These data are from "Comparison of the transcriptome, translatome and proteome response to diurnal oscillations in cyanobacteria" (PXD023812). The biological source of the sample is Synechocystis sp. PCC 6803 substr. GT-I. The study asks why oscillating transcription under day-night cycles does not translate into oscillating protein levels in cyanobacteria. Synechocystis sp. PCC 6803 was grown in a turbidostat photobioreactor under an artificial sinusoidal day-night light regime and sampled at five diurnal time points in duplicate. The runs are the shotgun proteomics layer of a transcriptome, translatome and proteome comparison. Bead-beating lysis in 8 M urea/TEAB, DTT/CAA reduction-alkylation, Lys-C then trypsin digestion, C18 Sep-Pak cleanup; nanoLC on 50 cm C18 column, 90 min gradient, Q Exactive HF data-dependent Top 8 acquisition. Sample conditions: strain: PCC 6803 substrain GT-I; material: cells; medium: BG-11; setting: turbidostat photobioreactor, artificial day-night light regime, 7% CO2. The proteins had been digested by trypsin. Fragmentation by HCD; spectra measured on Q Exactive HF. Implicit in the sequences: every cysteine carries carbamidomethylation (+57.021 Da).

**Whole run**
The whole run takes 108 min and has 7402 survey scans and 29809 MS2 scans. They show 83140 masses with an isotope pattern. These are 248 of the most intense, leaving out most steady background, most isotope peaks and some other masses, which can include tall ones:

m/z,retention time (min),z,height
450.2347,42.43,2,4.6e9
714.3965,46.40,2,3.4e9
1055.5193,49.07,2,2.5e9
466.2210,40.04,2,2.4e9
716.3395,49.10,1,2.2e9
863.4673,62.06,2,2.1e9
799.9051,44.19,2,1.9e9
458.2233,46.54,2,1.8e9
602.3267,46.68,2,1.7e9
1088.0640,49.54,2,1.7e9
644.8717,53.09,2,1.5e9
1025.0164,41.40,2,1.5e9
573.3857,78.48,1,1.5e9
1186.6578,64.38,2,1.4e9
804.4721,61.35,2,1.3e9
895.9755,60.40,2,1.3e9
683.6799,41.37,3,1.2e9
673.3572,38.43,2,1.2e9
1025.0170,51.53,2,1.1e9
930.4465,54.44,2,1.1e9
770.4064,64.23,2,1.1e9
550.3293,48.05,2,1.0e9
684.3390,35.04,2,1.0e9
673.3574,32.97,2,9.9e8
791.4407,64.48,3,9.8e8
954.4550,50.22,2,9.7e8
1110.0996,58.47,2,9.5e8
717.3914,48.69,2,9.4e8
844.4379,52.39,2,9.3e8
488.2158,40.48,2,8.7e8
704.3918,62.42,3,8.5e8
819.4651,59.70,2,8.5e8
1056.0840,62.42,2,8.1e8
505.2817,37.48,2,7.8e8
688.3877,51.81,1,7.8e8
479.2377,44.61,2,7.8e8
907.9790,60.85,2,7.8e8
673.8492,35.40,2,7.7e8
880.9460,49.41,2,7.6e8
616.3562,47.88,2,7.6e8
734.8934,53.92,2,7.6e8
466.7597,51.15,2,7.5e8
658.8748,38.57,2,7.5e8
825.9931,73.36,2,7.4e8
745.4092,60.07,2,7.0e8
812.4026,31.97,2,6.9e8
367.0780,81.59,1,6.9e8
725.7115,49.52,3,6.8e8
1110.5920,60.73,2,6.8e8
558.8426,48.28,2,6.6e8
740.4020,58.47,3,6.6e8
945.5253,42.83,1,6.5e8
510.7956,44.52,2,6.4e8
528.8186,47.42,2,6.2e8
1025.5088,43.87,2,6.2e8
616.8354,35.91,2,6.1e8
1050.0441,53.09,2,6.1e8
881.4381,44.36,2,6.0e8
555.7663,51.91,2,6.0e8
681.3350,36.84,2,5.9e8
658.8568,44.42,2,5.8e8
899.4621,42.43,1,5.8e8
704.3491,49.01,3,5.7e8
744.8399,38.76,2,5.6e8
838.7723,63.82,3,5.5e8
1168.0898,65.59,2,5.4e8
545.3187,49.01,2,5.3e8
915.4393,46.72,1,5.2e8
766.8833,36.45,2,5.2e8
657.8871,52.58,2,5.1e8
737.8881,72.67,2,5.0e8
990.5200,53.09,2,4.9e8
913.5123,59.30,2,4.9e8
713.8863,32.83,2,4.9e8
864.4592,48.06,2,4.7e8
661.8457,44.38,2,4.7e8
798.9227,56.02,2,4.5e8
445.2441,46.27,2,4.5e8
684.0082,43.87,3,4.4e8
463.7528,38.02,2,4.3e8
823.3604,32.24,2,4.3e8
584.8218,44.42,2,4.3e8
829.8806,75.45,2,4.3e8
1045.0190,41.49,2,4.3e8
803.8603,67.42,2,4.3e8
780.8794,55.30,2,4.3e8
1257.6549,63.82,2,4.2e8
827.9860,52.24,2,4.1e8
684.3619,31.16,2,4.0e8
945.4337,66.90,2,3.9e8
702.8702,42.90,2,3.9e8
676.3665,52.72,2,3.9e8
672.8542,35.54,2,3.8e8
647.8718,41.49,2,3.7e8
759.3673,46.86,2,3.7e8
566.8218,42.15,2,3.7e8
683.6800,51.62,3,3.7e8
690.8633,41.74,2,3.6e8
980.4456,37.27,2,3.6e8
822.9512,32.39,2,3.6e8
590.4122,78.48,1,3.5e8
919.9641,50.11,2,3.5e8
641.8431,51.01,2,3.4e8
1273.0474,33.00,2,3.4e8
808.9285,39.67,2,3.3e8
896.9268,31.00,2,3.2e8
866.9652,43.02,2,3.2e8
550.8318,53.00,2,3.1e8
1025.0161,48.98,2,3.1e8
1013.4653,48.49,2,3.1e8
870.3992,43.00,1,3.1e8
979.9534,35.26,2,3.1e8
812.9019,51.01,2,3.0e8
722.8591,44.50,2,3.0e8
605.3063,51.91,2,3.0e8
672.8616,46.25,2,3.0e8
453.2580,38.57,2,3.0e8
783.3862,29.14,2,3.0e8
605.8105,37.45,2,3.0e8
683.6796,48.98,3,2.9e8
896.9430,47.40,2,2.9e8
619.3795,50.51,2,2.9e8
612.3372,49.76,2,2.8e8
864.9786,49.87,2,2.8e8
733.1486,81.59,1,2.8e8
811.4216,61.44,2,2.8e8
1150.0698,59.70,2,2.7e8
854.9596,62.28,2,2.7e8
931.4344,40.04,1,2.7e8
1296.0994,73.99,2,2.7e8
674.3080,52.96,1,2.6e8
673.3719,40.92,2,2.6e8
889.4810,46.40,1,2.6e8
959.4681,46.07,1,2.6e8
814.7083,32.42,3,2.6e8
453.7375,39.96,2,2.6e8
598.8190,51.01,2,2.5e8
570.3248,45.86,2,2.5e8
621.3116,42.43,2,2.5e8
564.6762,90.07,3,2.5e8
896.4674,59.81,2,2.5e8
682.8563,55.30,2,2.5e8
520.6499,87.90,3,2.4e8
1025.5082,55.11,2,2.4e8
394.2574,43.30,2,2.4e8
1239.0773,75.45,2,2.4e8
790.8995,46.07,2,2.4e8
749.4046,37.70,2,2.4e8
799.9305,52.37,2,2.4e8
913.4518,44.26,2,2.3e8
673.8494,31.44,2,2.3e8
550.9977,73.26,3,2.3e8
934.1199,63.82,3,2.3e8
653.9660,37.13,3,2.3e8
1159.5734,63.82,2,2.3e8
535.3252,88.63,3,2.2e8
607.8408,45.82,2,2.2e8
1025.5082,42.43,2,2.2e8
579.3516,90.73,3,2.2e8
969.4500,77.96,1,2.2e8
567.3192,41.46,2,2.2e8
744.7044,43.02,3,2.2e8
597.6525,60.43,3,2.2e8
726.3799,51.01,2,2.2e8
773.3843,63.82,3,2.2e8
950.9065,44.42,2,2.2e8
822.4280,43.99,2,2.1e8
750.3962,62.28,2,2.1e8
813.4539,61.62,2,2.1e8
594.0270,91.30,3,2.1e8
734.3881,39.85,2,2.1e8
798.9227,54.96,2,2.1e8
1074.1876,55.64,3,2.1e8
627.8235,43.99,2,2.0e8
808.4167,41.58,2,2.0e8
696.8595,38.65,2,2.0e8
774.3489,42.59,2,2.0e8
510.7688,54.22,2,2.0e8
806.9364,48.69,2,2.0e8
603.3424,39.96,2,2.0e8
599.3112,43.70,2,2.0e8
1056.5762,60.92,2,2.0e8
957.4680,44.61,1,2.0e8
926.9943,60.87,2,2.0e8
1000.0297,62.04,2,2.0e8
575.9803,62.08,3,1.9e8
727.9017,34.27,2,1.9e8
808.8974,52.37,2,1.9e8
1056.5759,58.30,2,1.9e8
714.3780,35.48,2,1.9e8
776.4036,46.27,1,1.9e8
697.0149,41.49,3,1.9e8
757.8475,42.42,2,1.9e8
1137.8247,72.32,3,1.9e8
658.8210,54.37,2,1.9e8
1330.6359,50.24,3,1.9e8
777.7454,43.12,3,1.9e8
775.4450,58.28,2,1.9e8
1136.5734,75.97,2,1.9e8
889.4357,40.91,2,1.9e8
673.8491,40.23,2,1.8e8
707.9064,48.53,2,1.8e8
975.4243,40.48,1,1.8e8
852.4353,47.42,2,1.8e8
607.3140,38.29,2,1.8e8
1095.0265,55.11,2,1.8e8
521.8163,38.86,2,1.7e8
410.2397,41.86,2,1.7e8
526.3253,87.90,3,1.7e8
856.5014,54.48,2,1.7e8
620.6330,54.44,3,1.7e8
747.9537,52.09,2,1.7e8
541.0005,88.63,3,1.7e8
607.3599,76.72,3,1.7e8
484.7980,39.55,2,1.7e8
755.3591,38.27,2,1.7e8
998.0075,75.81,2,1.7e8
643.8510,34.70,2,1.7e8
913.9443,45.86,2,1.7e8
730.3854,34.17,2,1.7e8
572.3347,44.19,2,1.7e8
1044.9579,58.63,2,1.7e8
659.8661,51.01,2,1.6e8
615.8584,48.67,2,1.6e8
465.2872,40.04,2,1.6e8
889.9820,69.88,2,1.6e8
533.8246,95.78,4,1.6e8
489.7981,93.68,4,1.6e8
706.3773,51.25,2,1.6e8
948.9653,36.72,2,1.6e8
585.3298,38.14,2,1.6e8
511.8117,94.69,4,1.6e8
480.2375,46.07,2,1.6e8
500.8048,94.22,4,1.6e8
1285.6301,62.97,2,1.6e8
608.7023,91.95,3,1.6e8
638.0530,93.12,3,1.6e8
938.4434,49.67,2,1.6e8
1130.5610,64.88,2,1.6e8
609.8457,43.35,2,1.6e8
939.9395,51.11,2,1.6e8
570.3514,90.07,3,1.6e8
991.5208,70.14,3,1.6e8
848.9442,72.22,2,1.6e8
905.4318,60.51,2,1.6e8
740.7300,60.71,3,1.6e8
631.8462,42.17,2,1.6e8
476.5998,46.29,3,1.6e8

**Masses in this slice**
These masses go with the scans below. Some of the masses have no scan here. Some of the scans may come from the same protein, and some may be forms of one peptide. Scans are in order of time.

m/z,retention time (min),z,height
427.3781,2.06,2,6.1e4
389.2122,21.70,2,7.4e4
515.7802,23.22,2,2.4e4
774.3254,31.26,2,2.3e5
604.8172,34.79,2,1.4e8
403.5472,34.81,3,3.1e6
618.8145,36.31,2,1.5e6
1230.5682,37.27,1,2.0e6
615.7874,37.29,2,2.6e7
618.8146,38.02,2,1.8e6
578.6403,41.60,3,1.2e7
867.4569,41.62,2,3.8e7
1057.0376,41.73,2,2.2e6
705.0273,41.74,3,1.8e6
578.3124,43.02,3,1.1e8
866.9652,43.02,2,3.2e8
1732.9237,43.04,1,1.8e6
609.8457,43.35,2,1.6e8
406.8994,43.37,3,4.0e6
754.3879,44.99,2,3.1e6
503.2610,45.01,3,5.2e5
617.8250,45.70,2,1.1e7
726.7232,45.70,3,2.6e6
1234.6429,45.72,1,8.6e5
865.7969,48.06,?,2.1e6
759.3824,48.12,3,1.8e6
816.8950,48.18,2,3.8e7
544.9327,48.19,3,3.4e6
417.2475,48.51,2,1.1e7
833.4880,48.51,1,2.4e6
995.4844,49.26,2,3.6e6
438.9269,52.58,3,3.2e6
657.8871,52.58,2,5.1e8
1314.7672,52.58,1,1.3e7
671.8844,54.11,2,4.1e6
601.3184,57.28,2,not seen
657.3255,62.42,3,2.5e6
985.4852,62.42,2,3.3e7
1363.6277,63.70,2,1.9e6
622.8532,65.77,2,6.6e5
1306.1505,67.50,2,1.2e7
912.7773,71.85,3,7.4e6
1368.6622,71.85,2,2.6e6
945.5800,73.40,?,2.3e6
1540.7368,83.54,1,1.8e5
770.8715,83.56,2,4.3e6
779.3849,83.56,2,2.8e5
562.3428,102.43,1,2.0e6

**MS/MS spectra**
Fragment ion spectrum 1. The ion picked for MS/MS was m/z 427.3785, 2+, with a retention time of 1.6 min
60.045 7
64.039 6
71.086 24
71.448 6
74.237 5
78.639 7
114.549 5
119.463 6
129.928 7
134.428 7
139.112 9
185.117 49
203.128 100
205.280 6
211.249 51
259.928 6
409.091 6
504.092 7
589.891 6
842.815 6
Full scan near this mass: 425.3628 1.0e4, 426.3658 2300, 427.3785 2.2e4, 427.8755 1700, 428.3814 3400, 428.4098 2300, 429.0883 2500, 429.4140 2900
Peptide candidates: unknown

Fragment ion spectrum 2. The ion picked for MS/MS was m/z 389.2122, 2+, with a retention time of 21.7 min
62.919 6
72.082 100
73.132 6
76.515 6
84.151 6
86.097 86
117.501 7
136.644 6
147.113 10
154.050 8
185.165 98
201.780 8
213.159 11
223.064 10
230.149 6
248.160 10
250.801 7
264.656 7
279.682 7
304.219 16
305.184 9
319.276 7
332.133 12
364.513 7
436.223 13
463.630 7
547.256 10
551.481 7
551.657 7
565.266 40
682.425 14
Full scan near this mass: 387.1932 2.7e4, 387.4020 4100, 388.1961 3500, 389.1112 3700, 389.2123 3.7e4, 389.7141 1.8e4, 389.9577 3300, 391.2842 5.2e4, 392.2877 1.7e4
Peptide candidates: {"VIEMGTK": 0.99}
Assigned peaks:
mz,ion
72.082,imm(V)
185.165,a2
86.097,imm(L/I)
565.266,y5
436.223,y4
213.159,b2
248.160,y2
147.113,y1
547.256,y5-H2O
305.184,y3
230.149,y2-H2O

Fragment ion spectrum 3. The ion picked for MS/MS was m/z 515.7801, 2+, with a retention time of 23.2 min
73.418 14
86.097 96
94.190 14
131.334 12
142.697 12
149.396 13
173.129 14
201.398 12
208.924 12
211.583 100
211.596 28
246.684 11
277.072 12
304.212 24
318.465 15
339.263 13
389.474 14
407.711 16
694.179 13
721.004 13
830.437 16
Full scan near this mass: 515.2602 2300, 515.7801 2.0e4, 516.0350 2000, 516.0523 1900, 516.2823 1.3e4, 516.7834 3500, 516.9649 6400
Peptide candidates: {"LSNNEINVK": 0.60}
Assigned peaks:
mz,ion
86.097,imm(L/I)
830.437,y7
173.129,a2

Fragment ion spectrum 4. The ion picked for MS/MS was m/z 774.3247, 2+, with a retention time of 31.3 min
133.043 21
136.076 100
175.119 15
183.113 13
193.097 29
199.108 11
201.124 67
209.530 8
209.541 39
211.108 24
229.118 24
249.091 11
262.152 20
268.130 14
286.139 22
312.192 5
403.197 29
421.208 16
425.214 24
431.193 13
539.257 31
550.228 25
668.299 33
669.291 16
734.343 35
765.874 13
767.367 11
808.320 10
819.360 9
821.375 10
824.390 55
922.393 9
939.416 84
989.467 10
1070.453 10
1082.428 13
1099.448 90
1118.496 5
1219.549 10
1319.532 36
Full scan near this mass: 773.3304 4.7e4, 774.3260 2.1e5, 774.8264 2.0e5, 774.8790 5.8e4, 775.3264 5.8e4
Peptide candidates: {"EVGYCN[Deamidated]GVENYSR": 0.99}
Assigned peaks:
mz,ion
136.076,imm(Y)
1099.448,y9
939.416,y8
201.124,a2
824.390,y7
1319.532,y11
668.299,y5
539.257,y4
550.228,y9^2
229.118,b2
425.214,y3
211.108,b2-H2O
286.139,b3
133.043,imm(C(cam))
262.152,y2
175.119,y1
268.130,b3-H2O
1082.428,y9-NH3
431.193,b4-H2O
767.367,y6
922.393,y8-NH3

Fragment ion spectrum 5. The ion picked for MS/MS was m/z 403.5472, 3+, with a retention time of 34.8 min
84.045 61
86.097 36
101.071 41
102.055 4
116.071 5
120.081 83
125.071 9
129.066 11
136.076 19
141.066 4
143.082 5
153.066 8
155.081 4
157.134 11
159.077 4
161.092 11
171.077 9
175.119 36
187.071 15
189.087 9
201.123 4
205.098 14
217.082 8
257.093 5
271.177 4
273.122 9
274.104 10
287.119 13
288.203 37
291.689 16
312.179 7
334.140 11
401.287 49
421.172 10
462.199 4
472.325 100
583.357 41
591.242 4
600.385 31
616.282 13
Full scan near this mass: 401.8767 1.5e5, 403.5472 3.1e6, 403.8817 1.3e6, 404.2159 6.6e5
Peptide candidates: {"FGESSTQALIR": 0.99}
Assigned peaks:
mz,ion
472.325,y4
120.081,imm(F)
84.045,imm(E-H2O)
401.287,y3
101.071,imm(Q)
583.357,y5-NH3
288.203,y2
175.119,y1
86.097,imm(L/I)
600.385,y5
187.071,int(GE)
205.098,b2
334.140,b3
161.092,int(ST-CO)
274.104,int(GES)
421.172,b4
189.087,int(ST)
171.077,int(ST-H2O)
217.082,int(ES)
591.242,b6-H2O
159.077,int(GE-CO)
271.177,y2-NH3
102.055,imm(E)

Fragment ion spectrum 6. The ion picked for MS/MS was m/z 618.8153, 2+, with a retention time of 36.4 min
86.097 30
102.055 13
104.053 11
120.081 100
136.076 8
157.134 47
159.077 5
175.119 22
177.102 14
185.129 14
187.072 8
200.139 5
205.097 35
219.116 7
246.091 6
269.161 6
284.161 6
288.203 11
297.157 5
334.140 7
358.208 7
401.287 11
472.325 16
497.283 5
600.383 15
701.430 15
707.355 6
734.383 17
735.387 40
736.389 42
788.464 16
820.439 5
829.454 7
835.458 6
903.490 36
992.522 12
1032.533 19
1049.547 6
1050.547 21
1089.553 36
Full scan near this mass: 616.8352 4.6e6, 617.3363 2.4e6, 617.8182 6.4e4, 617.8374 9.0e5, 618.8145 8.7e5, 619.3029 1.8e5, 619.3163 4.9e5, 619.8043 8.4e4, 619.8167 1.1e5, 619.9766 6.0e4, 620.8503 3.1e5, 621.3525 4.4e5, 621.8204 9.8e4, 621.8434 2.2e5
Compared with scan 5, this peptide measures about 28.00 Da heavier. Recurring here: that scan's b2, b3, y1, y2, y3, y4 and y5.
Peptide candidates: {"FGES[Formyl]STQALIR": 0.90}
Assigned peaks:
mz,ion
120.081,imm(F)
157.134,int(AL-CO)
1089.553,y10
903.490,y8
205.097,b2
86.097,imm(L/I)
175.119,y1
1032.533,y9
472.325,y4
788.464,y7
600.383,y5
701.430,y6
177.102,a2
185.129,int(AL)
102.055,imm(E)
401.287,y3
288.203,y2
187.072,int(GE)
334.140,b3
159.077,int(GE-CO)

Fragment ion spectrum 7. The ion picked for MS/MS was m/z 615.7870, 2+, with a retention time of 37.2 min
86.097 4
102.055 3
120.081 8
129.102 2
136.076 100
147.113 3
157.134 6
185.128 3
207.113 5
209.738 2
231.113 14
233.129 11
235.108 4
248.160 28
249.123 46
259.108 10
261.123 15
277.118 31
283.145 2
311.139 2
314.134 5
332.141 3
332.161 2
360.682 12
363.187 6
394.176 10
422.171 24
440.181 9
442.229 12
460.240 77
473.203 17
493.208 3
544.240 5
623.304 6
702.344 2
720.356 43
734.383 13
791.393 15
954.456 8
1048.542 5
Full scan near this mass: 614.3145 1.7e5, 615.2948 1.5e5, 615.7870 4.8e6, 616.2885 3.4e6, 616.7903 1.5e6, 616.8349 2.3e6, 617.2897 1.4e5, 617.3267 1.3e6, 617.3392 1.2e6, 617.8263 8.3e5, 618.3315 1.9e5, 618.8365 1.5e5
Peptide candidates: {"EFYAPYPN[Deamidated]TK": 0.99}
Assigned peaks:
mz,ion
136.076,imm(Y)
460.240,y4
249.123,a2
720.356,y6
277.118,b2
248.160,y2
422.171,b3-H2O
473.203,int(PYPN[Deamidated])
261.123,int(PY)
791.393,y7
360.682,y6^2
442.229,y4-H2O
233.129,int(PY-CO)
259.108,b2-H2O
440.181,b3
954.456,y8
120.081,imm(F)
623.304,y5
363.187,y3
314.134,int(PN[Deamidated]T)
207.113,int(YA-CO)
235.108,int(YA)
102.055,a1
147.113,y1
493.208,b4-H2O
311.139,int(FY)
129.102,y1-H2O
702.344,y6-H2O
283.145,int(FY-CO)
332.161,int(YAP)

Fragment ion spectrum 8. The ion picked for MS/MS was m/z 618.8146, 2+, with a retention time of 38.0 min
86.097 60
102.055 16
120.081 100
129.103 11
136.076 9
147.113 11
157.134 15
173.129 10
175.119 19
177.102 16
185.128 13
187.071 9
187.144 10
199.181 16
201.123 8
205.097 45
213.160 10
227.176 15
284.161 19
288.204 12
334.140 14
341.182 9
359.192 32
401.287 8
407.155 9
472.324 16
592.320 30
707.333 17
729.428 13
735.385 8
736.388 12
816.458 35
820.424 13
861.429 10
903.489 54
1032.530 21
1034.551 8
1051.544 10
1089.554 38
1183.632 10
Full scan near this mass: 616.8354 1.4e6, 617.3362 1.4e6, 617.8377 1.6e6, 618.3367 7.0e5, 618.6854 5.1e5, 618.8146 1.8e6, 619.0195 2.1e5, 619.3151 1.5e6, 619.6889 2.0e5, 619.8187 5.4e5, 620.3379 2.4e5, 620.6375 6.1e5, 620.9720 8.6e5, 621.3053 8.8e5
Same precursor as scan 6, but 2 min later. A modification may sit on another residue here, which would move the fragments between the two sites. The peaks in common include scan 6's b3, y1, y2, y3, y4, y8, y9 and y10.
Peptide candidates: {"FGESST[Formyl]QALIR": 0.85}
Assigned peaks:
mz,ion
120.081,imm(F)
86.097,imm(L/I)
903.489,y8
205.097,b2
1089.554,y10
816.458,y7
1032.530,y9
175.119,y1
472.324,y4
177.102,a2
199.181,int(LI-CO)
102.055,imm(E)
157.134,int(AL-CO)
227.176,int(LI)
334.140,b3
185.128,int(AL)
729.428,y6
288.204,y2
187.071,int(GE)
401.287,y3

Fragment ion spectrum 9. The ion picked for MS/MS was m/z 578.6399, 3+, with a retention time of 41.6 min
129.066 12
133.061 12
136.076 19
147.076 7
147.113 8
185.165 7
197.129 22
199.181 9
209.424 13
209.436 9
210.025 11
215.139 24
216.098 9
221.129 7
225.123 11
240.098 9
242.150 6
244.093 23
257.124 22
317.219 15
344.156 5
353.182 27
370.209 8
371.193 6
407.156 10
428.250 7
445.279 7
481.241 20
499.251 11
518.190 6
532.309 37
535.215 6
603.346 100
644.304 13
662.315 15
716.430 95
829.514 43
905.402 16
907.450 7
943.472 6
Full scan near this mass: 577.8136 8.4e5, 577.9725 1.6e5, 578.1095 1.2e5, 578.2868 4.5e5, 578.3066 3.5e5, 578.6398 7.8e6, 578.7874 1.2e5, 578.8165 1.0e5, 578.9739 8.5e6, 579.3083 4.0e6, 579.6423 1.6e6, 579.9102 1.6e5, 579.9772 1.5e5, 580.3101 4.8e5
Peptide candidates: {"EIQQYN[Deamidated]QILASQGLK": 0.85, "EIQQYNQ[Deamidated]ILASQGLK": 0.15}
Assigned peaks (top candidate):
mz,ion
603.346,y6
716.430,y7
829.514,y8
532.309,y5
353.182,b3-H2O
215.139,a2
244.093,int(N[Deamidated]Q)
257.124,int(QQ)
481.241,b4-H2O
136.076,imm(Y)
905.402,b7
317.219,y3
662.315,b5
644.304,b5-H2O
499.251,b4
225.123,b2-H2O
407.156,int(QYN[Deamidated])
216.098,int(SQ)
370.209,int(IQQ)
147.113,y1
428.250,y4-NH3
445.279,y4
371.193,b3
242.150,int(IQ)
535.215,int(QQYN[Deamidated])
344.156,int(ASQG)

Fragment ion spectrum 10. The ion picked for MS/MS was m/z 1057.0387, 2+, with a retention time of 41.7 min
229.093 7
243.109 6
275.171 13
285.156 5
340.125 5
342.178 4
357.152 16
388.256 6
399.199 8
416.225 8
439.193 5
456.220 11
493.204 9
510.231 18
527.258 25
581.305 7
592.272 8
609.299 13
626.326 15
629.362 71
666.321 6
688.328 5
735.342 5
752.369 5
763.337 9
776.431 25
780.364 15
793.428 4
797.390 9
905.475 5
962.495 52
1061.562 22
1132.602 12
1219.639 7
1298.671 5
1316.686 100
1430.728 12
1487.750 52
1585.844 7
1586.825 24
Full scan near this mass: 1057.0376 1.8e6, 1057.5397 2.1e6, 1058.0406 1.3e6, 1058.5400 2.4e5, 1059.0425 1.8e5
Peptide candidates: {"AVNNQVGNPSAVGEFPGSLGAK": 0.99}
Assigned peaks:
mz,ion
1316.686,y14
629.362,y7
1487.750,y16
962.495,y10
527.258,b5
776.431,y8
1586.825,y17
1061.562,y11
510.231,b5-NH3
357.152,int(NNQ)
780.364,b8-NH3
626.326,b6
609.299,b6-NH3
275.171,y3
1132.602,y12
1430.728,y15
456.220,int(VNNQ)
797.390,b8
399.199,b4
229.093,int(NN)
1219.639,y13
243.109,int(NQ)
666.321,b7-NH3
388.256,y4
1298.671,y14-H2O
285.156,b3
905.475,y9
342.178,int(NQV)

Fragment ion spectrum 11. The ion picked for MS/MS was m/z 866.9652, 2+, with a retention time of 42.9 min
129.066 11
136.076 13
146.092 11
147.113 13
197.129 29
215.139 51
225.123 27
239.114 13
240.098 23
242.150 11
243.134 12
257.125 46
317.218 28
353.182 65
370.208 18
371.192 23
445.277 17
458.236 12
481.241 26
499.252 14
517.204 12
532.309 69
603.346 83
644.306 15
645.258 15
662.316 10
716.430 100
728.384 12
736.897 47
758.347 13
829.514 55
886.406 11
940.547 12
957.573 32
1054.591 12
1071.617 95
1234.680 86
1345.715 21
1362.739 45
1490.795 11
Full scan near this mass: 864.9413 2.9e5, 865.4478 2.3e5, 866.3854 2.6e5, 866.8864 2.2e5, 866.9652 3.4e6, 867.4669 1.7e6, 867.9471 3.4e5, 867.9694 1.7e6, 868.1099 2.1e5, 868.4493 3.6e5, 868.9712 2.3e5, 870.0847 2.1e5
Against scan 9, the neutral mass is about 0.98 Da lighter. Recurring here: that scan's b5, y1, y3, y4, y5, y6, y7 and y8.
Peptide candidates: {"EIQQYNQILASQGLK": 0.99}
Assigned peaks:
mz,ion
716.430,y7
1071.617,y10
1234.680,y11
603.346,y6
532.309,y5
353.182,b3-H2O
829.514,y8
215.139,a2
736.897,y13-H2O^2
257.125,int(QQ)
1362.739,y12
957.573,y9
317.218,y3
225.123,b2-H2O
481.241,b4-H2O
371.192,b3
1345.715,y12-NH3
370.208,int(IQQ)
445.277,y4
644.306,b5-H2O
499.252,b4
758.347,b6-H2O
147.113,y1
136.076,imm(Y)
243.134,b2
940.547,y9-NH3
1054.591,y10-NH3
242.150,int(IQ)
886.406,b7-H2O
1490.795,y13
662.316,b5

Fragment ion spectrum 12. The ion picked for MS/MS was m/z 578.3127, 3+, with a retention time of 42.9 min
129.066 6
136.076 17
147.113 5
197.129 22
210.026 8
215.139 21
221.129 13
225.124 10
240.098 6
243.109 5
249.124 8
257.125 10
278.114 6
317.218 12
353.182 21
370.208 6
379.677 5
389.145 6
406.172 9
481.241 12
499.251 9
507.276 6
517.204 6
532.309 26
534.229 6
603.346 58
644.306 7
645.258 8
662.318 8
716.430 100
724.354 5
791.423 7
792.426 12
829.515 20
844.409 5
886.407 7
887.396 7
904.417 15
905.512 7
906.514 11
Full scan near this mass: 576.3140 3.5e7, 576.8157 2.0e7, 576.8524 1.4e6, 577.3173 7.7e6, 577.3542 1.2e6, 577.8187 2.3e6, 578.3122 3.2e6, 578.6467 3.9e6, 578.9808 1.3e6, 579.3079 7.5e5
Same neutral mass as scan 11, at another charge and at about the same time. The peaks in common include that scan's b4, b5, y1, y3, y5, y6, y7 and y8.
Peptide candidates: {"EIQQYNQILASQGLK": 0.99}
Assigned peaks:
mz,ion
716.430,y7
603.346,y6
532.309,y5
353.182,b3-H2O
215.139,a2
829.515,y8
136.076,imm(Y)
904.417,b7
481.241,b4-H2O
317.218,y3
257.125,int(QQ)
225.124,b2-H2O
406.172,int(QYN)
499.251,b4
662.318,b5
886.407,b7-H2O
887.396,b7-NH3
644.306,b5-H2O
370.208,int(IQQ)
534.229,int(QQYN)
278.114,int(YN)
243.109,int(NQ)
147.113,y1

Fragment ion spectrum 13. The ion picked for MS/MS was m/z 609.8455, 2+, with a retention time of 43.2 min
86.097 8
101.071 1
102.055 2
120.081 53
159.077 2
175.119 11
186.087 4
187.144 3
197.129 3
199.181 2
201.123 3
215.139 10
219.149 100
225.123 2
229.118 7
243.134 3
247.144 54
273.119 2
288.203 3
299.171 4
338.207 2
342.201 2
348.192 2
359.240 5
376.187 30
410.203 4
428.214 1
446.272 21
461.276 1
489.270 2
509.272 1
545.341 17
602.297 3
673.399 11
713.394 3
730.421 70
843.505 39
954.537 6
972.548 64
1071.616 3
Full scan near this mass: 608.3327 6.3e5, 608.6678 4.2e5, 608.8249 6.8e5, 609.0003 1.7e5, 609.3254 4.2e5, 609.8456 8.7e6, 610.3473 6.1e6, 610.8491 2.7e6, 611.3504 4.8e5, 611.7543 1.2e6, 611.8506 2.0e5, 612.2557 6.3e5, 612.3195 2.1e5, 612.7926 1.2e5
Peptide candidates: {"FVELGQVSAIR": 0.99}
Assigned peaks:
mz,ion
219.149,a2
730.421,y7
972.548,y9
247.144,b2
120.081,imm(F)
843.505,y8
376.187,b3
446.272,y4
545.341,y5
673.399,y6
175.119,y1
215.139,int(EL-CO)
86.097,imm(L/I)
229.118,int(VE)
954.537,y9-H2O
359.240,y3
186.087,int(GQ)
299.171,int(LGQ)
1071.616,y10
713.394,y7-NH3
243.134,int(EL)
288.203,y2
201.123,int(VE-CO)
102.055,imm(E)
489.270,b4
225.123,int(EL-H2O)
342.201,int(VEL)
159.077,int(SA)
348.192,a3
101.071,imm(Q)
461.276,a4
428.214,int(ELGQ)

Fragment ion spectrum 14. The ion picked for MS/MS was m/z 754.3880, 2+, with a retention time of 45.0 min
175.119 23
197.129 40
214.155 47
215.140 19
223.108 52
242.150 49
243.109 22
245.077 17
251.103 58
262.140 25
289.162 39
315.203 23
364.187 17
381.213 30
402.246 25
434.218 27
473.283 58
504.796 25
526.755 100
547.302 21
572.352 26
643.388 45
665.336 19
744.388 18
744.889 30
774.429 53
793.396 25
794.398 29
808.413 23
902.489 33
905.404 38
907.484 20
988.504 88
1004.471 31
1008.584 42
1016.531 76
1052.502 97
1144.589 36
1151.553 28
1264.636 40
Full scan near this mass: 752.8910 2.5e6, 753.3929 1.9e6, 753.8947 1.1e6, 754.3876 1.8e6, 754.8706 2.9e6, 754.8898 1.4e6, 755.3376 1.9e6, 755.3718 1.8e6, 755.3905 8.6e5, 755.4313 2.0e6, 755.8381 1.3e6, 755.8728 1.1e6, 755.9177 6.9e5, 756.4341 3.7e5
Peptide candidates: {"SYLQNQMAVALGGR": 0.99}
Assigned peaks:
mz,ion
1016.531,y10
251.103,b2
473.283,y5
774.429,y8
223.108,a2
242.150,int(AVA)
643.388,y7
289.162,y3
1144.589,y11
902.489,y9
572.352,y6
402.246,y4
175.119,y1
364.187,b3
Probable co-eluting peptide: LTAGNPM[Oxidation]NFLGMAR, charge 2, m/z 754.87; its peaks: b2 215.140, y4 434.218, y5 547.302, y7 808.413, y9 1052.502

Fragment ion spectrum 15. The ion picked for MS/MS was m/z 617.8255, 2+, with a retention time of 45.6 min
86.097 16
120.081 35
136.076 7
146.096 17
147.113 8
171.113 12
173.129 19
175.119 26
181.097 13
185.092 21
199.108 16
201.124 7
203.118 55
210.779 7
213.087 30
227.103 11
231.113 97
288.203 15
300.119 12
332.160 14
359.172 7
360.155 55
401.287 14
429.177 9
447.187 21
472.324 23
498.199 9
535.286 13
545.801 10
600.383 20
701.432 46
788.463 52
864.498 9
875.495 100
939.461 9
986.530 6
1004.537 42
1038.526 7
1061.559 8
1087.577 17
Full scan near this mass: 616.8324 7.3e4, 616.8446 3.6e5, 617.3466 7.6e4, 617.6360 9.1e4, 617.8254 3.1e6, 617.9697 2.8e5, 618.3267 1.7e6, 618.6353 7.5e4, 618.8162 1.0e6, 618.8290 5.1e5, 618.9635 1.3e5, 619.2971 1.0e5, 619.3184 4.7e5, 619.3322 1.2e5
Compared with scan 5, the neutral mass is about 26.02 Da heavier. Recurring here: that scan's y1, y2, y3, y4 and y5. Shifted by that mass: that scan's b2 to 231.113, b3 to 360.155, b4 to 447.187.
Peptide candidates: {"[Delta:H(2)C(2)]-FGESSTQALIR": 0.90}
Assigned peaks:
mz,ion
875.495,y8
231.113,b2
360.155,b3
203.118,a2
788.463,y7
701.432,y6
1004.537,y9
120.081,imm(F)
175.119,y1
472.324,y4
447.187,b4
600.383,y5
146.096,a1
86.097,imm(L/I)
288.203,y2
332.160,a3
401.287,y3
429.177,b4-H2O
1061.559,y10
986.530,y9-H2O

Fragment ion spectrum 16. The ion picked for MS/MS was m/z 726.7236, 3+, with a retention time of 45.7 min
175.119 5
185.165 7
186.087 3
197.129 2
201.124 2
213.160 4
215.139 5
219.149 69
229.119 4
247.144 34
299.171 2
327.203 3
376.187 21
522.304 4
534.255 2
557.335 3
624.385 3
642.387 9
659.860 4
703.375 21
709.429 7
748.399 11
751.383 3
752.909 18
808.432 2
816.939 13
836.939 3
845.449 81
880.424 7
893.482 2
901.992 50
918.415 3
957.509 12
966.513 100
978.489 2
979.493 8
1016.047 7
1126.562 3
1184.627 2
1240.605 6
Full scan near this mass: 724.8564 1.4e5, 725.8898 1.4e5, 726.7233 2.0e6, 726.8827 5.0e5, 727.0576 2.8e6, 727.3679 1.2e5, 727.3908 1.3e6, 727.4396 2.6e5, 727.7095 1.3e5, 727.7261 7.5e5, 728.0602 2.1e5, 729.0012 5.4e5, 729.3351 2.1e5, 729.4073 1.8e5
Compared with scan 13, this peptide measures about 959.47 Da heavier. Shared peaks include that scan's b2, b3 and y1.
Peptide candidates: {"FVELGQVSAIRTEPEIAYR": 0.99}
Assigned peaks:
mz,ion
966.513,y17^2
845.449,y15^2
219.149,a2
901.992,y16^2
247.144,b2
376.187,b3
703.375,y12^2
752.909,y13^2
816.939,y14^2
957.509,y17-H2O^2
748.399,y6
1016.047,y18^2
175.119,y1
522.304,y4
229.119,int(VE)
659.860,y11^2
836.939,y15-NH3^2
186.087,int(GQ)
299.171,int(LGQ)
978.489,y8
201.124,int(VE-CO)
893.482,y16-NH3^2
808.432,y14-NH3^2
Probable co-eluting peptide: LVNFVESSLTESK, charge 2, m/z 726.88; its peaks: b2 213.160, b3 327.203, y7 751.383, y8 880.424, y9 979.493, y10 1126.562, y11 1240.605

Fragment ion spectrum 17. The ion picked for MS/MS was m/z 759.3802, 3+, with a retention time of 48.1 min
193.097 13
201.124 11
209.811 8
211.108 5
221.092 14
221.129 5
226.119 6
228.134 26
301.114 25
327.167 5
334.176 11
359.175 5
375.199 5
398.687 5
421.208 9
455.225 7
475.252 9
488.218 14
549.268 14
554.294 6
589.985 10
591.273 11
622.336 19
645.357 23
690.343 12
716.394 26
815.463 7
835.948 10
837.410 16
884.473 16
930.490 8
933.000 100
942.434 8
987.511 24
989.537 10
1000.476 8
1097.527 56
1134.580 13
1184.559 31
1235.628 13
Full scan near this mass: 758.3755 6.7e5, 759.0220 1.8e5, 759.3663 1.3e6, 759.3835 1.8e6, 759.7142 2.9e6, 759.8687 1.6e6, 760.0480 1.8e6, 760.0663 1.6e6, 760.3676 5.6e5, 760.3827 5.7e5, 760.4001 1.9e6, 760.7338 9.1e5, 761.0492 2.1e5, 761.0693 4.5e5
Peptide candidates: {"VQMEPQTQVTFGDVAGIEQAK": 0.99}
Assigned peaks:
mz,ion
228.134,b2
716.394,y7
987.511,y10
645.357,y6
488.218,b4
1235.628,y12
1134.580,y11
201.124,y2-NH3
475.252,y4
930.490,y9
942.434,b8
815.463,y8
455.225,int(PQTQ)
554.294,int(PQTQV)
327.167,int(PQT)
359.175,b3
211.108,b2-NH3
Probable co-eluting peptide: GYISPYFVTDAER, charge 2, m/z 759.37; its peaks: b2 221.092, b3 334.176, y3 375.199, b4 421.208, y5 591.273, y6 690.343, y7 837.410, y8 1000.476, y9 1097.527, y10 1184.559

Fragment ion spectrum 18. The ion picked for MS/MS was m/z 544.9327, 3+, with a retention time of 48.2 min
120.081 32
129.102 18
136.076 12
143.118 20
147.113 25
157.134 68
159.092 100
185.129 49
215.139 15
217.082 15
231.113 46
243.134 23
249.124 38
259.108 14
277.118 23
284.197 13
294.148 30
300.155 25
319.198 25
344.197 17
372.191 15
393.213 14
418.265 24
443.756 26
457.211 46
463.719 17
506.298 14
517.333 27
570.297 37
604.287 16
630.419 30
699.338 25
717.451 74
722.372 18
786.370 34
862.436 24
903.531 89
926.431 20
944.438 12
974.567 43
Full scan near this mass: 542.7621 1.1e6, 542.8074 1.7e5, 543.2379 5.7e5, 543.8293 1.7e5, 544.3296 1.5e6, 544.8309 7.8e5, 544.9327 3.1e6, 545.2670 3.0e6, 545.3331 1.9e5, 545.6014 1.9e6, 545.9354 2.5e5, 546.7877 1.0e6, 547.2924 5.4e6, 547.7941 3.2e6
Peptide candidates: {"EFIEGLGTSELYM[Oxidation]K": 0.99}
Assigned peaks:
mz,ion
457.211,y3
249.124,a2
570.297,y4
786.370,y6
120.081,imm(F)
294.148,y2
699.338,y5
300.155,int(IEG)
147.113,y1
277.118,b2
926.431,y8-H2O
129.102,y1-H2O
722.372,y6-CH4SO
463.719,y8-H2O^2
372.191,b3-H2O
393.213,y3-CH4SO
506.298,y4-CH4SO
259.108,b2-H2O
944.438,y8
136.076,imm(Y)

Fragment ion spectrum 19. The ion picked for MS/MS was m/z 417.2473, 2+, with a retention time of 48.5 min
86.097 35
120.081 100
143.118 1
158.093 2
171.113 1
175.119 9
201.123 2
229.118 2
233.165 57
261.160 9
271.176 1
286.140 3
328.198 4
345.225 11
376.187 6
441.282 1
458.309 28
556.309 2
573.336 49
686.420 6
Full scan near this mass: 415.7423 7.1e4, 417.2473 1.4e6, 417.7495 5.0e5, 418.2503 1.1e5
Peptide candidates: {"FLDLGLR": 0.99}
Assigned peaks:
mz,ion
120.081,imm(F)
233.165,a2
573.336,y5
86.097,imm(L/I)
458.309,y4
345.225,y3
261.160,b2
175.119,y1
686.420,y6
376.187,b3
328.198,y3-NH3
286.140,int(DLG)
158.093,y1-NH3
201.123,int(LD-CO)
556.309,y5-NH3
229.118,int(LD)
271.176,y2-NH3
171.113,int(LG)
441.282,y4-NH3
143.118,int(LG-CO)

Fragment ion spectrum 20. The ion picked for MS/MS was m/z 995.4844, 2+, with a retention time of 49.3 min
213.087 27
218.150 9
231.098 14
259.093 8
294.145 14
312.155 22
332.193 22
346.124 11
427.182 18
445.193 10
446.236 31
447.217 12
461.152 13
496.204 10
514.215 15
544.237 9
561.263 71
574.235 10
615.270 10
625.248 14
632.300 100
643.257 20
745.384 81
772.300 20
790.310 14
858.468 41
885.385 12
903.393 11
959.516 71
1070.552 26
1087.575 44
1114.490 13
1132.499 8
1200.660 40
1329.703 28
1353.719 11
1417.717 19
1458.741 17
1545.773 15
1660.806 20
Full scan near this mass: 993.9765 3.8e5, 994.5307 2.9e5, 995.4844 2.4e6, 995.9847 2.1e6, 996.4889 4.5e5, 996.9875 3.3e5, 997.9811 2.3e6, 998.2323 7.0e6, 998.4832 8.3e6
Peptide candidates: {"ETVDSEELQTLLANN[Deamidated]NAK": 0.65, "ETVDSEELQTLLAN[Deamidated]NNAK": 0.30}
Assigned peaks (top candidate):
mz,ion
632.300,y6
745.384,y7
959.516,y9
561.263,y5
1087.575,y10
858.468,y8
1200.660,y11
1329.703,y12
213.087,b2-H2O
1070.552,y10-NH3
332.193,y3
312.155,b3-H2O
1660.806,y15
643.257,b6-H2O
772.300,b7-H2O
427.182,b4-H2O
1458.741,y13
1545.773,y14
514.215,b5-H2O
790.310,b7
231.098,b2
1114.490,b10-H2O
461.152,int(DSEE)
447.217,y4
885.385,b8-H2O
346.124,int(SEE)
903.393,b8
615.270,y6-NH3
445.193,b4
544.237,y5-NH3
218.150,y2
259.093,int(EE)
1132.499,b10

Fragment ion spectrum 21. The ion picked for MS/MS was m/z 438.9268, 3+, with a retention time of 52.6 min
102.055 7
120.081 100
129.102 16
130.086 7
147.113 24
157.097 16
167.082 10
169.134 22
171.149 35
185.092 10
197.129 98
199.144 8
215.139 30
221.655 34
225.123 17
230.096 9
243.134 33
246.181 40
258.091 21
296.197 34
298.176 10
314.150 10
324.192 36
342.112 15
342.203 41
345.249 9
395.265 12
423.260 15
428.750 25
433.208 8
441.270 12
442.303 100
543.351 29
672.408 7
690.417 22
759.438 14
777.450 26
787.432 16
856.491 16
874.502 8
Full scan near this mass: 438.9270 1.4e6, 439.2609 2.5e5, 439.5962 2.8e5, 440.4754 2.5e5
Peptide candidates: {"ELVVPSFTPVVK": 0.99}
Assigned peaks:
mz,ion
120.081,imm(F)
442.303,y4
197.129,int(VP)
342.203,b3
246.181,y2
324.192,b3-H2O
171.149,int(VV-CO)
221.655,y4^2
296.197,int(VVP)
243.134,b2
215.139,a2
543.351,y5
777.450,y7
428.750,y8-H2O^2
147.113,y1
169.134,int(VP-CO)
690.417,y6
225.123,b2-H2O
129.102,y1-H2O
856.491,y8-H2O
157.097,int(PS-CO)
423.260,b4-H2O
759.438,y7-H2O
441.270,b4
185.092,int(PS)
167.082,int(PS-H2O)
298.176,int(TPV)
345.249,y3
199.144,int(VV)
433.208,int(PSFT)
874.502,y8
672.408,y6-H2O
130.086,y1-NH3
102.055,a1

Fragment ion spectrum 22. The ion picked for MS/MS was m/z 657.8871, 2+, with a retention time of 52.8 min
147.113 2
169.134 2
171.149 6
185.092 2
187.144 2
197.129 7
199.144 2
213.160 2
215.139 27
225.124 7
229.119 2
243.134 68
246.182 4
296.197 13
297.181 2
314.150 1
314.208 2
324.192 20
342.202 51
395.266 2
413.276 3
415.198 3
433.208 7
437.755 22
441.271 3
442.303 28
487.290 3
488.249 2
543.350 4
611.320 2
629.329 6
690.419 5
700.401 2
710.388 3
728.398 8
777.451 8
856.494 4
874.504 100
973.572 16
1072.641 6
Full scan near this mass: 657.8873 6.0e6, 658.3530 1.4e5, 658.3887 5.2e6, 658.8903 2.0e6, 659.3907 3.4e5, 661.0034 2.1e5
The same neutral mass as scan 21, in a different charge state and at about the same time. The peaks in common include that scan's b4, y1, y2, y4, y5, y6, y7 and y8.
Peptide candidates: {"ELVVPSFTPVVK": 0.99}
Assigned peaks:
mz,ion
874.504,y8
243.134,b2
342.202,b3
442.303,y4
215.139,a2
437.755,y8^2
324.192,b3-H2O
973.572,y9
296.197,int(VVP)
777.451,y7
433.208,int(PSFT)
197.129,int(VP)
225.124,b2-H2O
171.149,int(VV-CO)
1072.641,y10
629.329,int(PSFTPV)
690.419,y6
543.350,y5
856.494,y8-H2O
246.182,y2
413.276,a4
441.271,b4
487.290,y9^2
147.113,y1
185.092,int(PS)
199.144,int(VV)
169.134,int(VP-CO)
314.208,a3
213.160,int(LV)

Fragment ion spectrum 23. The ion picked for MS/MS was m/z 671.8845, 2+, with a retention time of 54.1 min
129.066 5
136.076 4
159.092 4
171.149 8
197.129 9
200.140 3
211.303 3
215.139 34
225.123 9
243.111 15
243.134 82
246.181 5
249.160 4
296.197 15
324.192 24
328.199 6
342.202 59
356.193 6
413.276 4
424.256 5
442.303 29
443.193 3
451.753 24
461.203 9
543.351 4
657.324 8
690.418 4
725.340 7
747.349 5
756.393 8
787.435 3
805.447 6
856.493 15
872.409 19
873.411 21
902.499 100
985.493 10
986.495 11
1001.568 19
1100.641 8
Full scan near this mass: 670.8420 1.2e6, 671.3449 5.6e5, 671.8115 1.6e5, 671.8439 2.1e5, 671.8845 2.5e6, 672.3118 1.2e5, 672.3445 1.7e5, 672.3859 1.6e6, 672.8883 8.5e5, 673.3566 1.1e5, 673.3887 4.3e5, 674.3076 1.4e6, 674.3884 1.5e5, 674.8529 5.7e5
Against scan 22, the neutral mass is about 27.99 Da heavier. Shared peaks include that scan's b2, b3, y2, y4, y5 and y6. Moved by the same mass, divided by the ion's charge: that scan's y7 to 805.447, y8 to 902.499, y8^2 to 451.753, y9 to 1001.568, y10 to 1100.641.
Peptide candidates: {"ELVVPS[Formyl]FTPVVK": 0.90}
Assigned peaks:
mz,ion
902.499,y8
243.134,b2
342.202,b3
215.139,a2
442.303,y4
451.753,y8^2
324.192,b3-H2O
1001.568,y9
296.197,int(VVP)
197.129,int(VP)
461.203,int(PS[Formyl]FT)
225.123,b2-H2O
657.324,int(PS[Formyl]FTPV)
1100.641,y10
805.447,y7
246.181,y2
543.351,y5
690.418,y6
787.435,y7-H2O

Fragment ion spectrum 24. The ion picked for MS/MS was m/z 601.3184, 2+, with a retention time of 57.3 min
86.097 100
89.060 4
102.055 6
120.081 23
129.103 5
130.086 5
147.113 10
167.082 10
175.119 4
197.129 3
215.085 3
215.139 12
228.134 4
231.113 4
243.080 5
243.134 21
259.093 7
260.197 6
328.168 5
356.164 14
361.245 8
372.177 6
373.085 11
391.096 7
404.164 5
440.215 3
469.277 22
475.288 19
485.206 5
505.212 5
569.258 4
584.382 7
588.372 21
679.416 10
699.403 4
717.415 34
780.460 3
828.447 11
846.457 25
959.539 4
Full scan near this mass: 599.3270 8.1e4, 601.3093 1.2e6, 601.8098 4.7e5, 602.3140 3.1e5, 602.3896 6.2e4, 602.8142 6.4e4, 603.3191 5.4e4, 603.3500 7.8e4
Peptide candidates: {"[Acetyl]-MFTTPLPPQK": 0.90}
Assigned peaks:
mz,ion
86.097,imm(L/I)
120.081,imm(F)
469.277,y4
679.416,y6
147.113,y1
129.103,y1-H2O
505.212,b4-H2O
404.164,b3-H2O
130.086,y1-NH3
780.460,y7

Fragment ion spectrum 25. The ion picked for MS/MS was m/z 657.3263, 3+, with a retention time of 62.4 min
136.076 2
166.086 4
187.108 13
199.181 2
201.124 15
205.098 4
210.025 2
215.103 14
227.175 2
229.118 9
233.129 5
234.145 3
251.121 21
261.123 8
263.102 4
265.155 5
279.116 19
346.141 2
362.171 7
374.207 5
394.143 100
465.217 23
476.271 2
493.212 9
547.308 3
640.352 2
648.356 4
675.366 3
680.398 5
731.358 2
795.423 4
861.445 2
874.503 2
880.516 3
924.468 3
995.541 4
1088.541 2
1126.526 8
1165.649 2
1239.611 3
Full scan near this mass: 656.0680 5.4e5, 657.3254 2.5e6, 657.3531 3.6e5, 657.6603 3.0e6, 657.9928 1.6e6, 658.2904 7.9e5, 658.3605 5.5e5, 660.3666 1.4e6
Peptide candidates: {"DLEPYIIN[Deamidated]SEFTALESK": 0.98}
Assigned peaks:
mz,ion
201.124,a2
229.118,b2
1126.526,y10
265.155,y5-H2O^2
648.356,y6
795.423,y7
547.308,y5
234.145,y2
1239.611,y11
924.468,y8
476.271,y4
136.076,imm(Y)
731.358,b6

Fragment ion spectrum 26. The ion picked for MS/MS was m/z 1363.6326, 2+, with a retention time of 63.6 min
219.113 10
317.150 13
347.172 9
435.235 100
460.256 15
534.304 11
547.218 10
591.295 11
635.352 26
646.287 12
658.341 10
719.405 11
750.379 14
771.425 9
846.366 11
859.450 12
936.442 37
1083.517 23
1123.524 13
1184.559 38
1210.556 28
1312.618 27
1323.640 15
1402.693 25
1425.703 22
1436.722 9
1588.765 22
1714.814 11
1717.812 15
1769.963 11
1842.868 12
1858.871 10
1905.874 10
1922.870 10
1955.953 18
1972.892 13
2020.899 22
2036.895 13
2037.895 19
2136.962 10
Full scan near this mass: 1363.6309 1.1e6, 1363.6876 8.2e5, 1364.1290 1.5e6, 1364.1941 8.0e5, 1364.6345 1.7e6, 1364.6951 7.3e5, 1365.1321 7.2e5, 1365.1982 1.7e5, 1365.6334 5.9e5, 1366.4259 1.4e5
Peptide candidates: {"AFIGAMVN[Deamidated]GM[Oxidation]EYLQTFGEDTVPYR": 0.55, "AFIGAM[Oxidation]VN[Deamidated]GMEYLQTFGEDTVPYR": 0.40}
Assigned peaks (top candidate):
mz,ion
435.235,y3
1184.559,y10
936.442,y8
1312.618,y11
635.352,y5
1083.517,y9
1425.703,y12
1588.765,y13
2037.895,y17+i
460.256,b5
1717.812,y14
750.379,y6
2036.895,y17
1972.892,y17-CH4SO
591.295,b6
534.304,y4
219.113,b2

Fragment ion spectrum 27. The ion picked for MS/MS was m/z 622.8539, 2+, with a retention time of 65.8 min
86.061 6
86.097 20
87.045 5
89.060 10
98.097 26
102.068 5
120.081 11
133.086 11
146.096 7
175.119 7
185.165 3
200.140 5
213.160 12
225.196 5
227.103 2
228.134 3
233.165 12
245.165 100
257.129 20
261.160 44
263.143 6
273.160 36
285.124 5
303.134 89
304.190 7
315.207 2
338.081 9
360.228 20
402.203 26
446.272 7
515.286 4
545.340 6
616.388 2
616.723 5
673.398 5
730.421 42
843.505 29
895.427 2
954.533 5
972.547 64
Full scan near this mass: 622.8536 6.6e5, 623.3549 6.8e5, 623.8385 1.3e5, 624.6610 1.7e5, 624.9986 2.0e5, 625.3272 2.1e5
Relative to scan 13, the neutral mass is about 26.02 Da heavier. The peaks in common include that scan's y1, y4, y5, y6, y7, y8 and y9. Shifted by that mass: scan 13's b2 to 273.160, b3 to 402.203, b4 to 515.286.
Peptide candidates: {"[Delta:H(2)C(2)]-FVELGQVSAIR": 0.60}
Assigned peaks:
mz,ion
245.165,a2
972.547,y9
730.421,y7
273.160,b2
843.505,y8
402.203,b3
86.097,imm(L/I)
120.081,imm(F)
446.272,y4
146.096,a1
175.119,y1
545.340,y5
673.398,y6
954.533,y9-H2O
200.140,int(QV-CO)
515.286,b4
228.134,int(QV)

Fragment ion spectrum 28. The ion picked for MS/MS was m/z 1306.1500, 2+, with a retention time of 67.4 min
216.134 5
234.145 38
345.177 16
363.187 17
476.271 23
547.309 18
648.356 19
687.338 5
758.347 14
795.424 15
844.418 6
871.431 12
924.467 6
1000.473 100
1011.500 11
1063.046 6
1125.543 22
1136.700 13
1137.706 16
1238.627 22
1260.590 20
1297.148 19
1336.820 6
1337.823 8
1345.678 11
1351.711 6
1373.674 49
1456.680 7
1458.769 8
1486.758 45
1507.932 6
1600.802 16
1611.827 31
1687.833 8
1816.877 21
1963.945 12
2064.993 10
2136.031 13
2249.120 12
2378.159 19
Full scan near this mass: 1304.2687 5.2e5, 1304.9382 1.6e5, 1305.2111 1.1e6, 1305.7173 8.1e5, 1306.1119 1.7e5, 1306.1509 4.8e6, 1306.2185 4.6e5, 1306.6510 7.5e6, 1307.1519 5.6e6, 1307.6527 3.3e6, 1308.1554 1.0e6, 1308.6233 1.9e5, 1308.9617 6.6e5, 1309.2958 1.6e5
Compared with scan 25, this peptide measures about 641.33 Da heavier. Recurring here: that scan's y2, y4, y5, y6, y7 and y8.
Peptide candidates: {"[Gln->pyro-Glu]-QVFERDLEPYIINSEFTALESK": 0.99}
Assigned peaks:
mz,ion
1000.473,b8
1373.674,b11
1486.758,b12
234.145,y2
1611.827,y14
476.271,y4
1125.543,y10
1238.627,y11
1816.877,b15
1260.590,b10
2378.159,b20
648.356,y6
1297.148,precursor-H2O^2
547.309,y5
363.187,y3
345.177,y3-H2O
1600.802,b13
795.424,y7
758.347,b6
2136.031,b18
871.431,b7
2249.120,b19
1963.945,b16
1011.500,y9
1345.678,a11
2064.993,b17
1458.769,a12
1687.833,b14
924.467,y8
1351.711,y12
1063.046,y18^2
844.418,b14^2
687.338,b11^2
216.134,y2-H2O

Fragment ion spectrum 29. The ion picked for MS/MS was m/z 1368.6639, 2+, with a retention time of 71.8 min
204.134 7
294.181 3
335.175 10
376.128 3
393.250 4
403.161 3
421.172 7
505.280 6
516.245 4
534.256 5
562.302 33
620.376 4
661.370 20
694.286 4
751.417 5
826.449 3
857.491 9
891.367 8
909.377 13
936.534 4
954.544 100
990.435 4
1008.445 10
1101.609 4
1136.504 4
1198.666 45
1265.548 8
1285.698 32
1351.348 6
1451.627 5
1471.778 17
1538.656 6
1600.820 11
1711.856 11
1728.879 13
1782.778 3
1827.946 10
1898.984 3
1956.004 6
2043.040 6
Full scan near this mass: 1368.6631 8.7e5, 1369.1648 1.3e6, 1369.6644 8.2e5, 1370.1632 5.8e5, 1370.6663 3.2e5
Peptide candidates: {"SAFDLCSGAVQEWSPFPPVVGGLMGK": 0.99}
Assigned peaks:
mz,ion
954.544,y10
1198.666,y12
562.302,y6
1285.698,y13
661.370,y7
1471.778,y14
909.377,b9
1728.879,y16
1600.820,y15
1711.856,y16-NH3
1008.445,b10
1827.946,y17
335.175,y3
857.491,y9
1265.548,b12
891.367,b9-H2O
421.172,b4
204.134,y2
2043.040,y20
505.280,y5
1538.656,b14
1956.004,y19
534.256,b5
1451.627,b13
393.250,int(PPVV)
1101.609,y11
516.245,b5-H2O
1136.504,b11
694.286,b6
990.435,b10-H2O
1898.984,y18
1782.778,b16
376.128,int(CSGA)
403.161,b4-H2O
294.181,int(PPV)

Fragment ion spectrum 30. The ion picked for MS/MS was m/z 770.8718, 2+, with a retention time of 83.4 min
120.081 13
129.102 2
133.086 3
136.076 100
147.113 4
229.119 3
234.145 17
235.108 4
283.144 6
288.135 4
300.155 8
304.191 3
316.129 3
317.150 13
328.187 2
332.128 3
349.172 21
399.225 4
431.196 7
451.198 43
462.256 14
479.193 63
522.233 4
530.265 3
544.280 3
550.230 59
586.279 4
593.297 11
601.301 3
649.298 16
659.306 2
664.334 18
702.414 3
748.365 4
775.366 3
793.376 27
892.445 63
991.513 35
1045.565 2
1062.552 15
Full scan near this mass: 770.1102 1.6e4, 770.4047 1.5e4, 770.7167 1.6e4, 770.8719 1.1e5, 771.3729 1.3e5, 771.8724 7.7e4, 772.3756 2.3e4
Peptide candidates: {"[Gln->pyro-Glu]-QGFYAVVEAMIDSK": 0.99}
Assigned peaks:
mz,ion
136.076,imm(Y)
892.445,y8
479.193,b4
550.230,b5
451.198,a4
991.513,y9
793.376,y7
349.172,y3
664.334,y6
234.145,y2
649.298,b6
1062.552,y10
462.256,y4
120.081,imm(F)
593.297,y5
300.155,int(VEA)
431.196,int(VEAM)
147.113,y1
522.233,a5
748.365,b7
399.225,int(AVVE)
288.135,a3
235.108,int(YA)
316.129,b3
229.119,int(VE)
775.366,y7-H2O
332.128,int(EAM)
129.102,y1-H2O
328.187,int(VVE)

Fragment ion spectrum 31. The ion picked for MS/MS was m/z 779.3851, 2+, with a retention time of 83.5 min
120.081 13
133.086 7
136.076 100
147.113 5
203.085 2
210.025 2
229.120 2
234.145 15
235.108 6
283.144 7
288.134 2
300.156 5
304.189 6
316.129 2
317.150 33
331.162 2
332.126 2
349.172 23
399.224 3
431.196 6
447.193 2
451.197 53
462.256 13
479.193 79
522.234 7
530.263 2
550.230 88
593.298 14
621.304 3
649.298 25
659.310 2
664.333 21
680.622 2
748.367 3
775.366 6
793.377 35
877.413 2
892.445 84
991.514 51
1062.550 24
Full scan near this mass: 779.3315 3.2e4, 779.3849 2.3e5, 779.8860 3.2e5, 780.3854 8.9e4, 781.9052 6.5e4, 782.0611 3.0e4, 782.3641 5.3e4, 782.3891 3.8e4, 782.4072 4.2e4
Compared with scan 30, this peptide measures about 17.03 Da heavier. Recurring here: that scan's y3, y4, y5, y6, y7, y8, y9 and y10.
Peptide candidates: {"QGFYAVVEAMIDSK": 0.99}
Assigned peaks:
mz,ion
136.076,imm(Y)
550.230,b5-NH3
892.445,y8
479.193,b4-NH3
991.514,y9
793.377,y7
649.298,b6-NH3
1062.550,y10
349.172,y3
664.333,y6
234.145,y2
593.298,y5
120.081,imm(F)
462.256,y4
775.366,y7-H2O
431.196,int(VEAM)
235.108,int(YA)
147.113,y1
300.156,int(VEA)
399.224,int(AVVE)
748.367,b7-NH3
316.129,b3-NH3
877.413,b8-NH3
229.120,int(VE)
331.162,y3-H2O
447.193,int(MIDS)
332.126,int(EAM)
203.085,int(AM)

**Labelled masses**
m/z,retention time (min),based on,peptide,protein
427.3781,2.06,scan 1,unknown,-
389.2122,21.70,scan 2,VIEMGTK,apcE
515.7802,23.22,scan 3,LSNNEINVK (uncertain),"apcE, if the peptide is right"
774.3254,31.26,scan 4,EVGYCN[Deamidated]GVENYSR,uvrB
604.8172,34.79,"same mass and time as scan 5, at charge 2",FGESSTQALIR,apcE
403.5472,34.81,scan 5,FGESSTQALIR,apcE
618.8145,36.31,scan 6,FGES[Formyl]STQALIR,apcE
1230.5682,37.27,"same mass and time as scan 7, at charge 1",EFYAPYPN[Deamidated]TK,apcE
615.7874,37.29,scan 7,EFYAPYPN[Deamidated]TK,apcE
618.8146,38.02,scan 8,FGESST[Formyl]QALIR,apcE
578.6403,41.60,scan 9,EIQQYN[Deamidated]QILASQGLK (site uncertain),apcE
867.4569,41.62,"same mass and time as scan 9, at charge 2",EIQQYN[Deamidated]QILASQGLK (site uncertain),apcE
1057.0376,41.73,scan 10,AVNNQVGNPSAVGEFPGSLGAK,apcE
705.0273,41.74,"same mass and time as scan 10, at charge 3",AVNNQVGNPSAVGEFPGSLGAK,apcE
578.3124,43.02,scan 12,EIQQYNQILASQGLK,apcE
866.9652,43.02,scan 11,EIQQYNQILASQGLK,apcE
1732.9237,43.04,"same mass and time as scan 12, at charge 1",EIQQYNQILASQGLK,apcE
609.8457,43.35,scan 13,FVELGQVSAIR,apcE
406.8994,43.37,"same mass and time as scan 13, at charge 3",FVELGQVSAIR,apcE
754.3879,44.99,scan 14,SYLQNQMAVALGGR,ftsH3
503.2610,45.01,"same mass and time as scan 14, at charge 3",SYLQNQMAVALGGR,ftsH3
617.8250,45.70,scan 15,[Delta:H(2)C(2)]-FGESSTQALIR,apcE
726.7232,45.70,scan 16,FVELGQVSAIRTEPEIAYR,apcE
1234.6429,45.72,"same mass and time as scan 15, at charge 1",[Delta:H(2)C(2)]-FGESSTQALIR,apcE
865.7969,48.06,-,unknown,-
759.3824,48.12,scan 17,VQMEPQTQVTFGDVAGIEQAK,ftsH3
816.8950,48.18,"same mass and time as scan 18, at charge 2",EFIEGLGTSELYM[Oxidation]K,apcE
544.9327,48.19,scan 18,EFIEGLGTSELYM[Oxidation]K,apcE
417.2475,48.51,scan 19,FLDLGLR,dfa1
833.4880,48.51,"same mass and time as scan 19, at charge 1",FLDLGLR,dfa1
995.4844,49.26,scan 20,ETVDSEELQTLLANN[Deamidated]NAK (site uncertain),ftsH3
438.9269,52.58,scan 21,ELVVPSFTPVVK,apcE
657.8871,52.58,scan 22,ELVVPSFTPVVK,apcE
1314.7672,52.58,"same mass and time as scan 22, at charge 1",ELVVPSFTPVVK,apcE
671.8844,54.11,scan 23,ELVVPS[Formyl]FTPVVK,apcE
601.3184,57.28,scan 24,[Acetyl]-MFTTPLPPQK,dfa1
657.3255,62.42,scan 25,DLEPYIIN[Deamidated]SEFTALESK,apcE
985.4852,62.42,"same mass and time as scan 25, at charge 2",DLEPYIIN[Deamidated]SEFTALESK,apcE
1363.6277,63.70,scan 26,AFIGAMVN[Deamidated]GM[Oxidation]EYLQTFGEDTVPYR (site uncertain),apcE
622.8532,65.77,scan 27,[Delta:H(2)C(2)]-FVELGQVSAIR (uncertain),"apcE, if the peptide is right"
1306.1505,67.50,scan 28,[Gln->pyro-Glu]-QVFERDLEPYIINSEFTALESK,apcE
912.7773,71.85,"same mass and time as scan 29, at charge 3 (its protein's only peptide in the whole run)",SAFDLCSGAVQEWSPFPPVVGGLMGK,Ferredoxin component (P73355) (rests on one peptide)
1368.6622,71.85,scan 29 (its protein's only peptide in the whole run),SAFDLCSGAVQEWSPFPPVVGGLMGK,Ferredoxin component (P73355) (rests on one peptide)
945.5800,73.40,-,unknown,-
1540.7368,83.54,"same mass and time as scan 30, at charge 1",[Gln->pyro-Glu]-QGFYAVVEAMIDSK,apcE
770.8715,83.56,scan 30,[Gln->pyro-Glu]-QGFYAVVEAMIDSK,apcE
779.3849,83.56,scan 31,QGFYAVVEAMIDSK,apcE
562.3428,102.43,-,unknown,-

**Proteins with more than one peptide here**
- Scans 2, 5, 6, 7, 8, 9, 10, 11, 12, 13, 15, 16, 18, 21, 22, 23, 25, 26, 28, 30 and 31: 13 peptides of Phycobiliprotein ApcE (apcE, Q55544). These scans cover residues 490-511, 534-544, 630-643, 691-709, 745-766, 776-806, 818-856 and 882-893 of its 896 residues. Scans 3 and 27 may belong here too.
- Scans 14, 17 and 20: 3 peptides of ATP-dependent zinc metalloprotease FtsH 3 (ftsH3, P72991). These scans cover residues 150-170, 472-485 and 594-611 of its 616 residues.
- Scans 19 and 24: 2 peptides of Diflavin flavoprotein A 1 (dfa1, Q55393). These scans cover residues 1-10 and 367-373 of its 573 residues.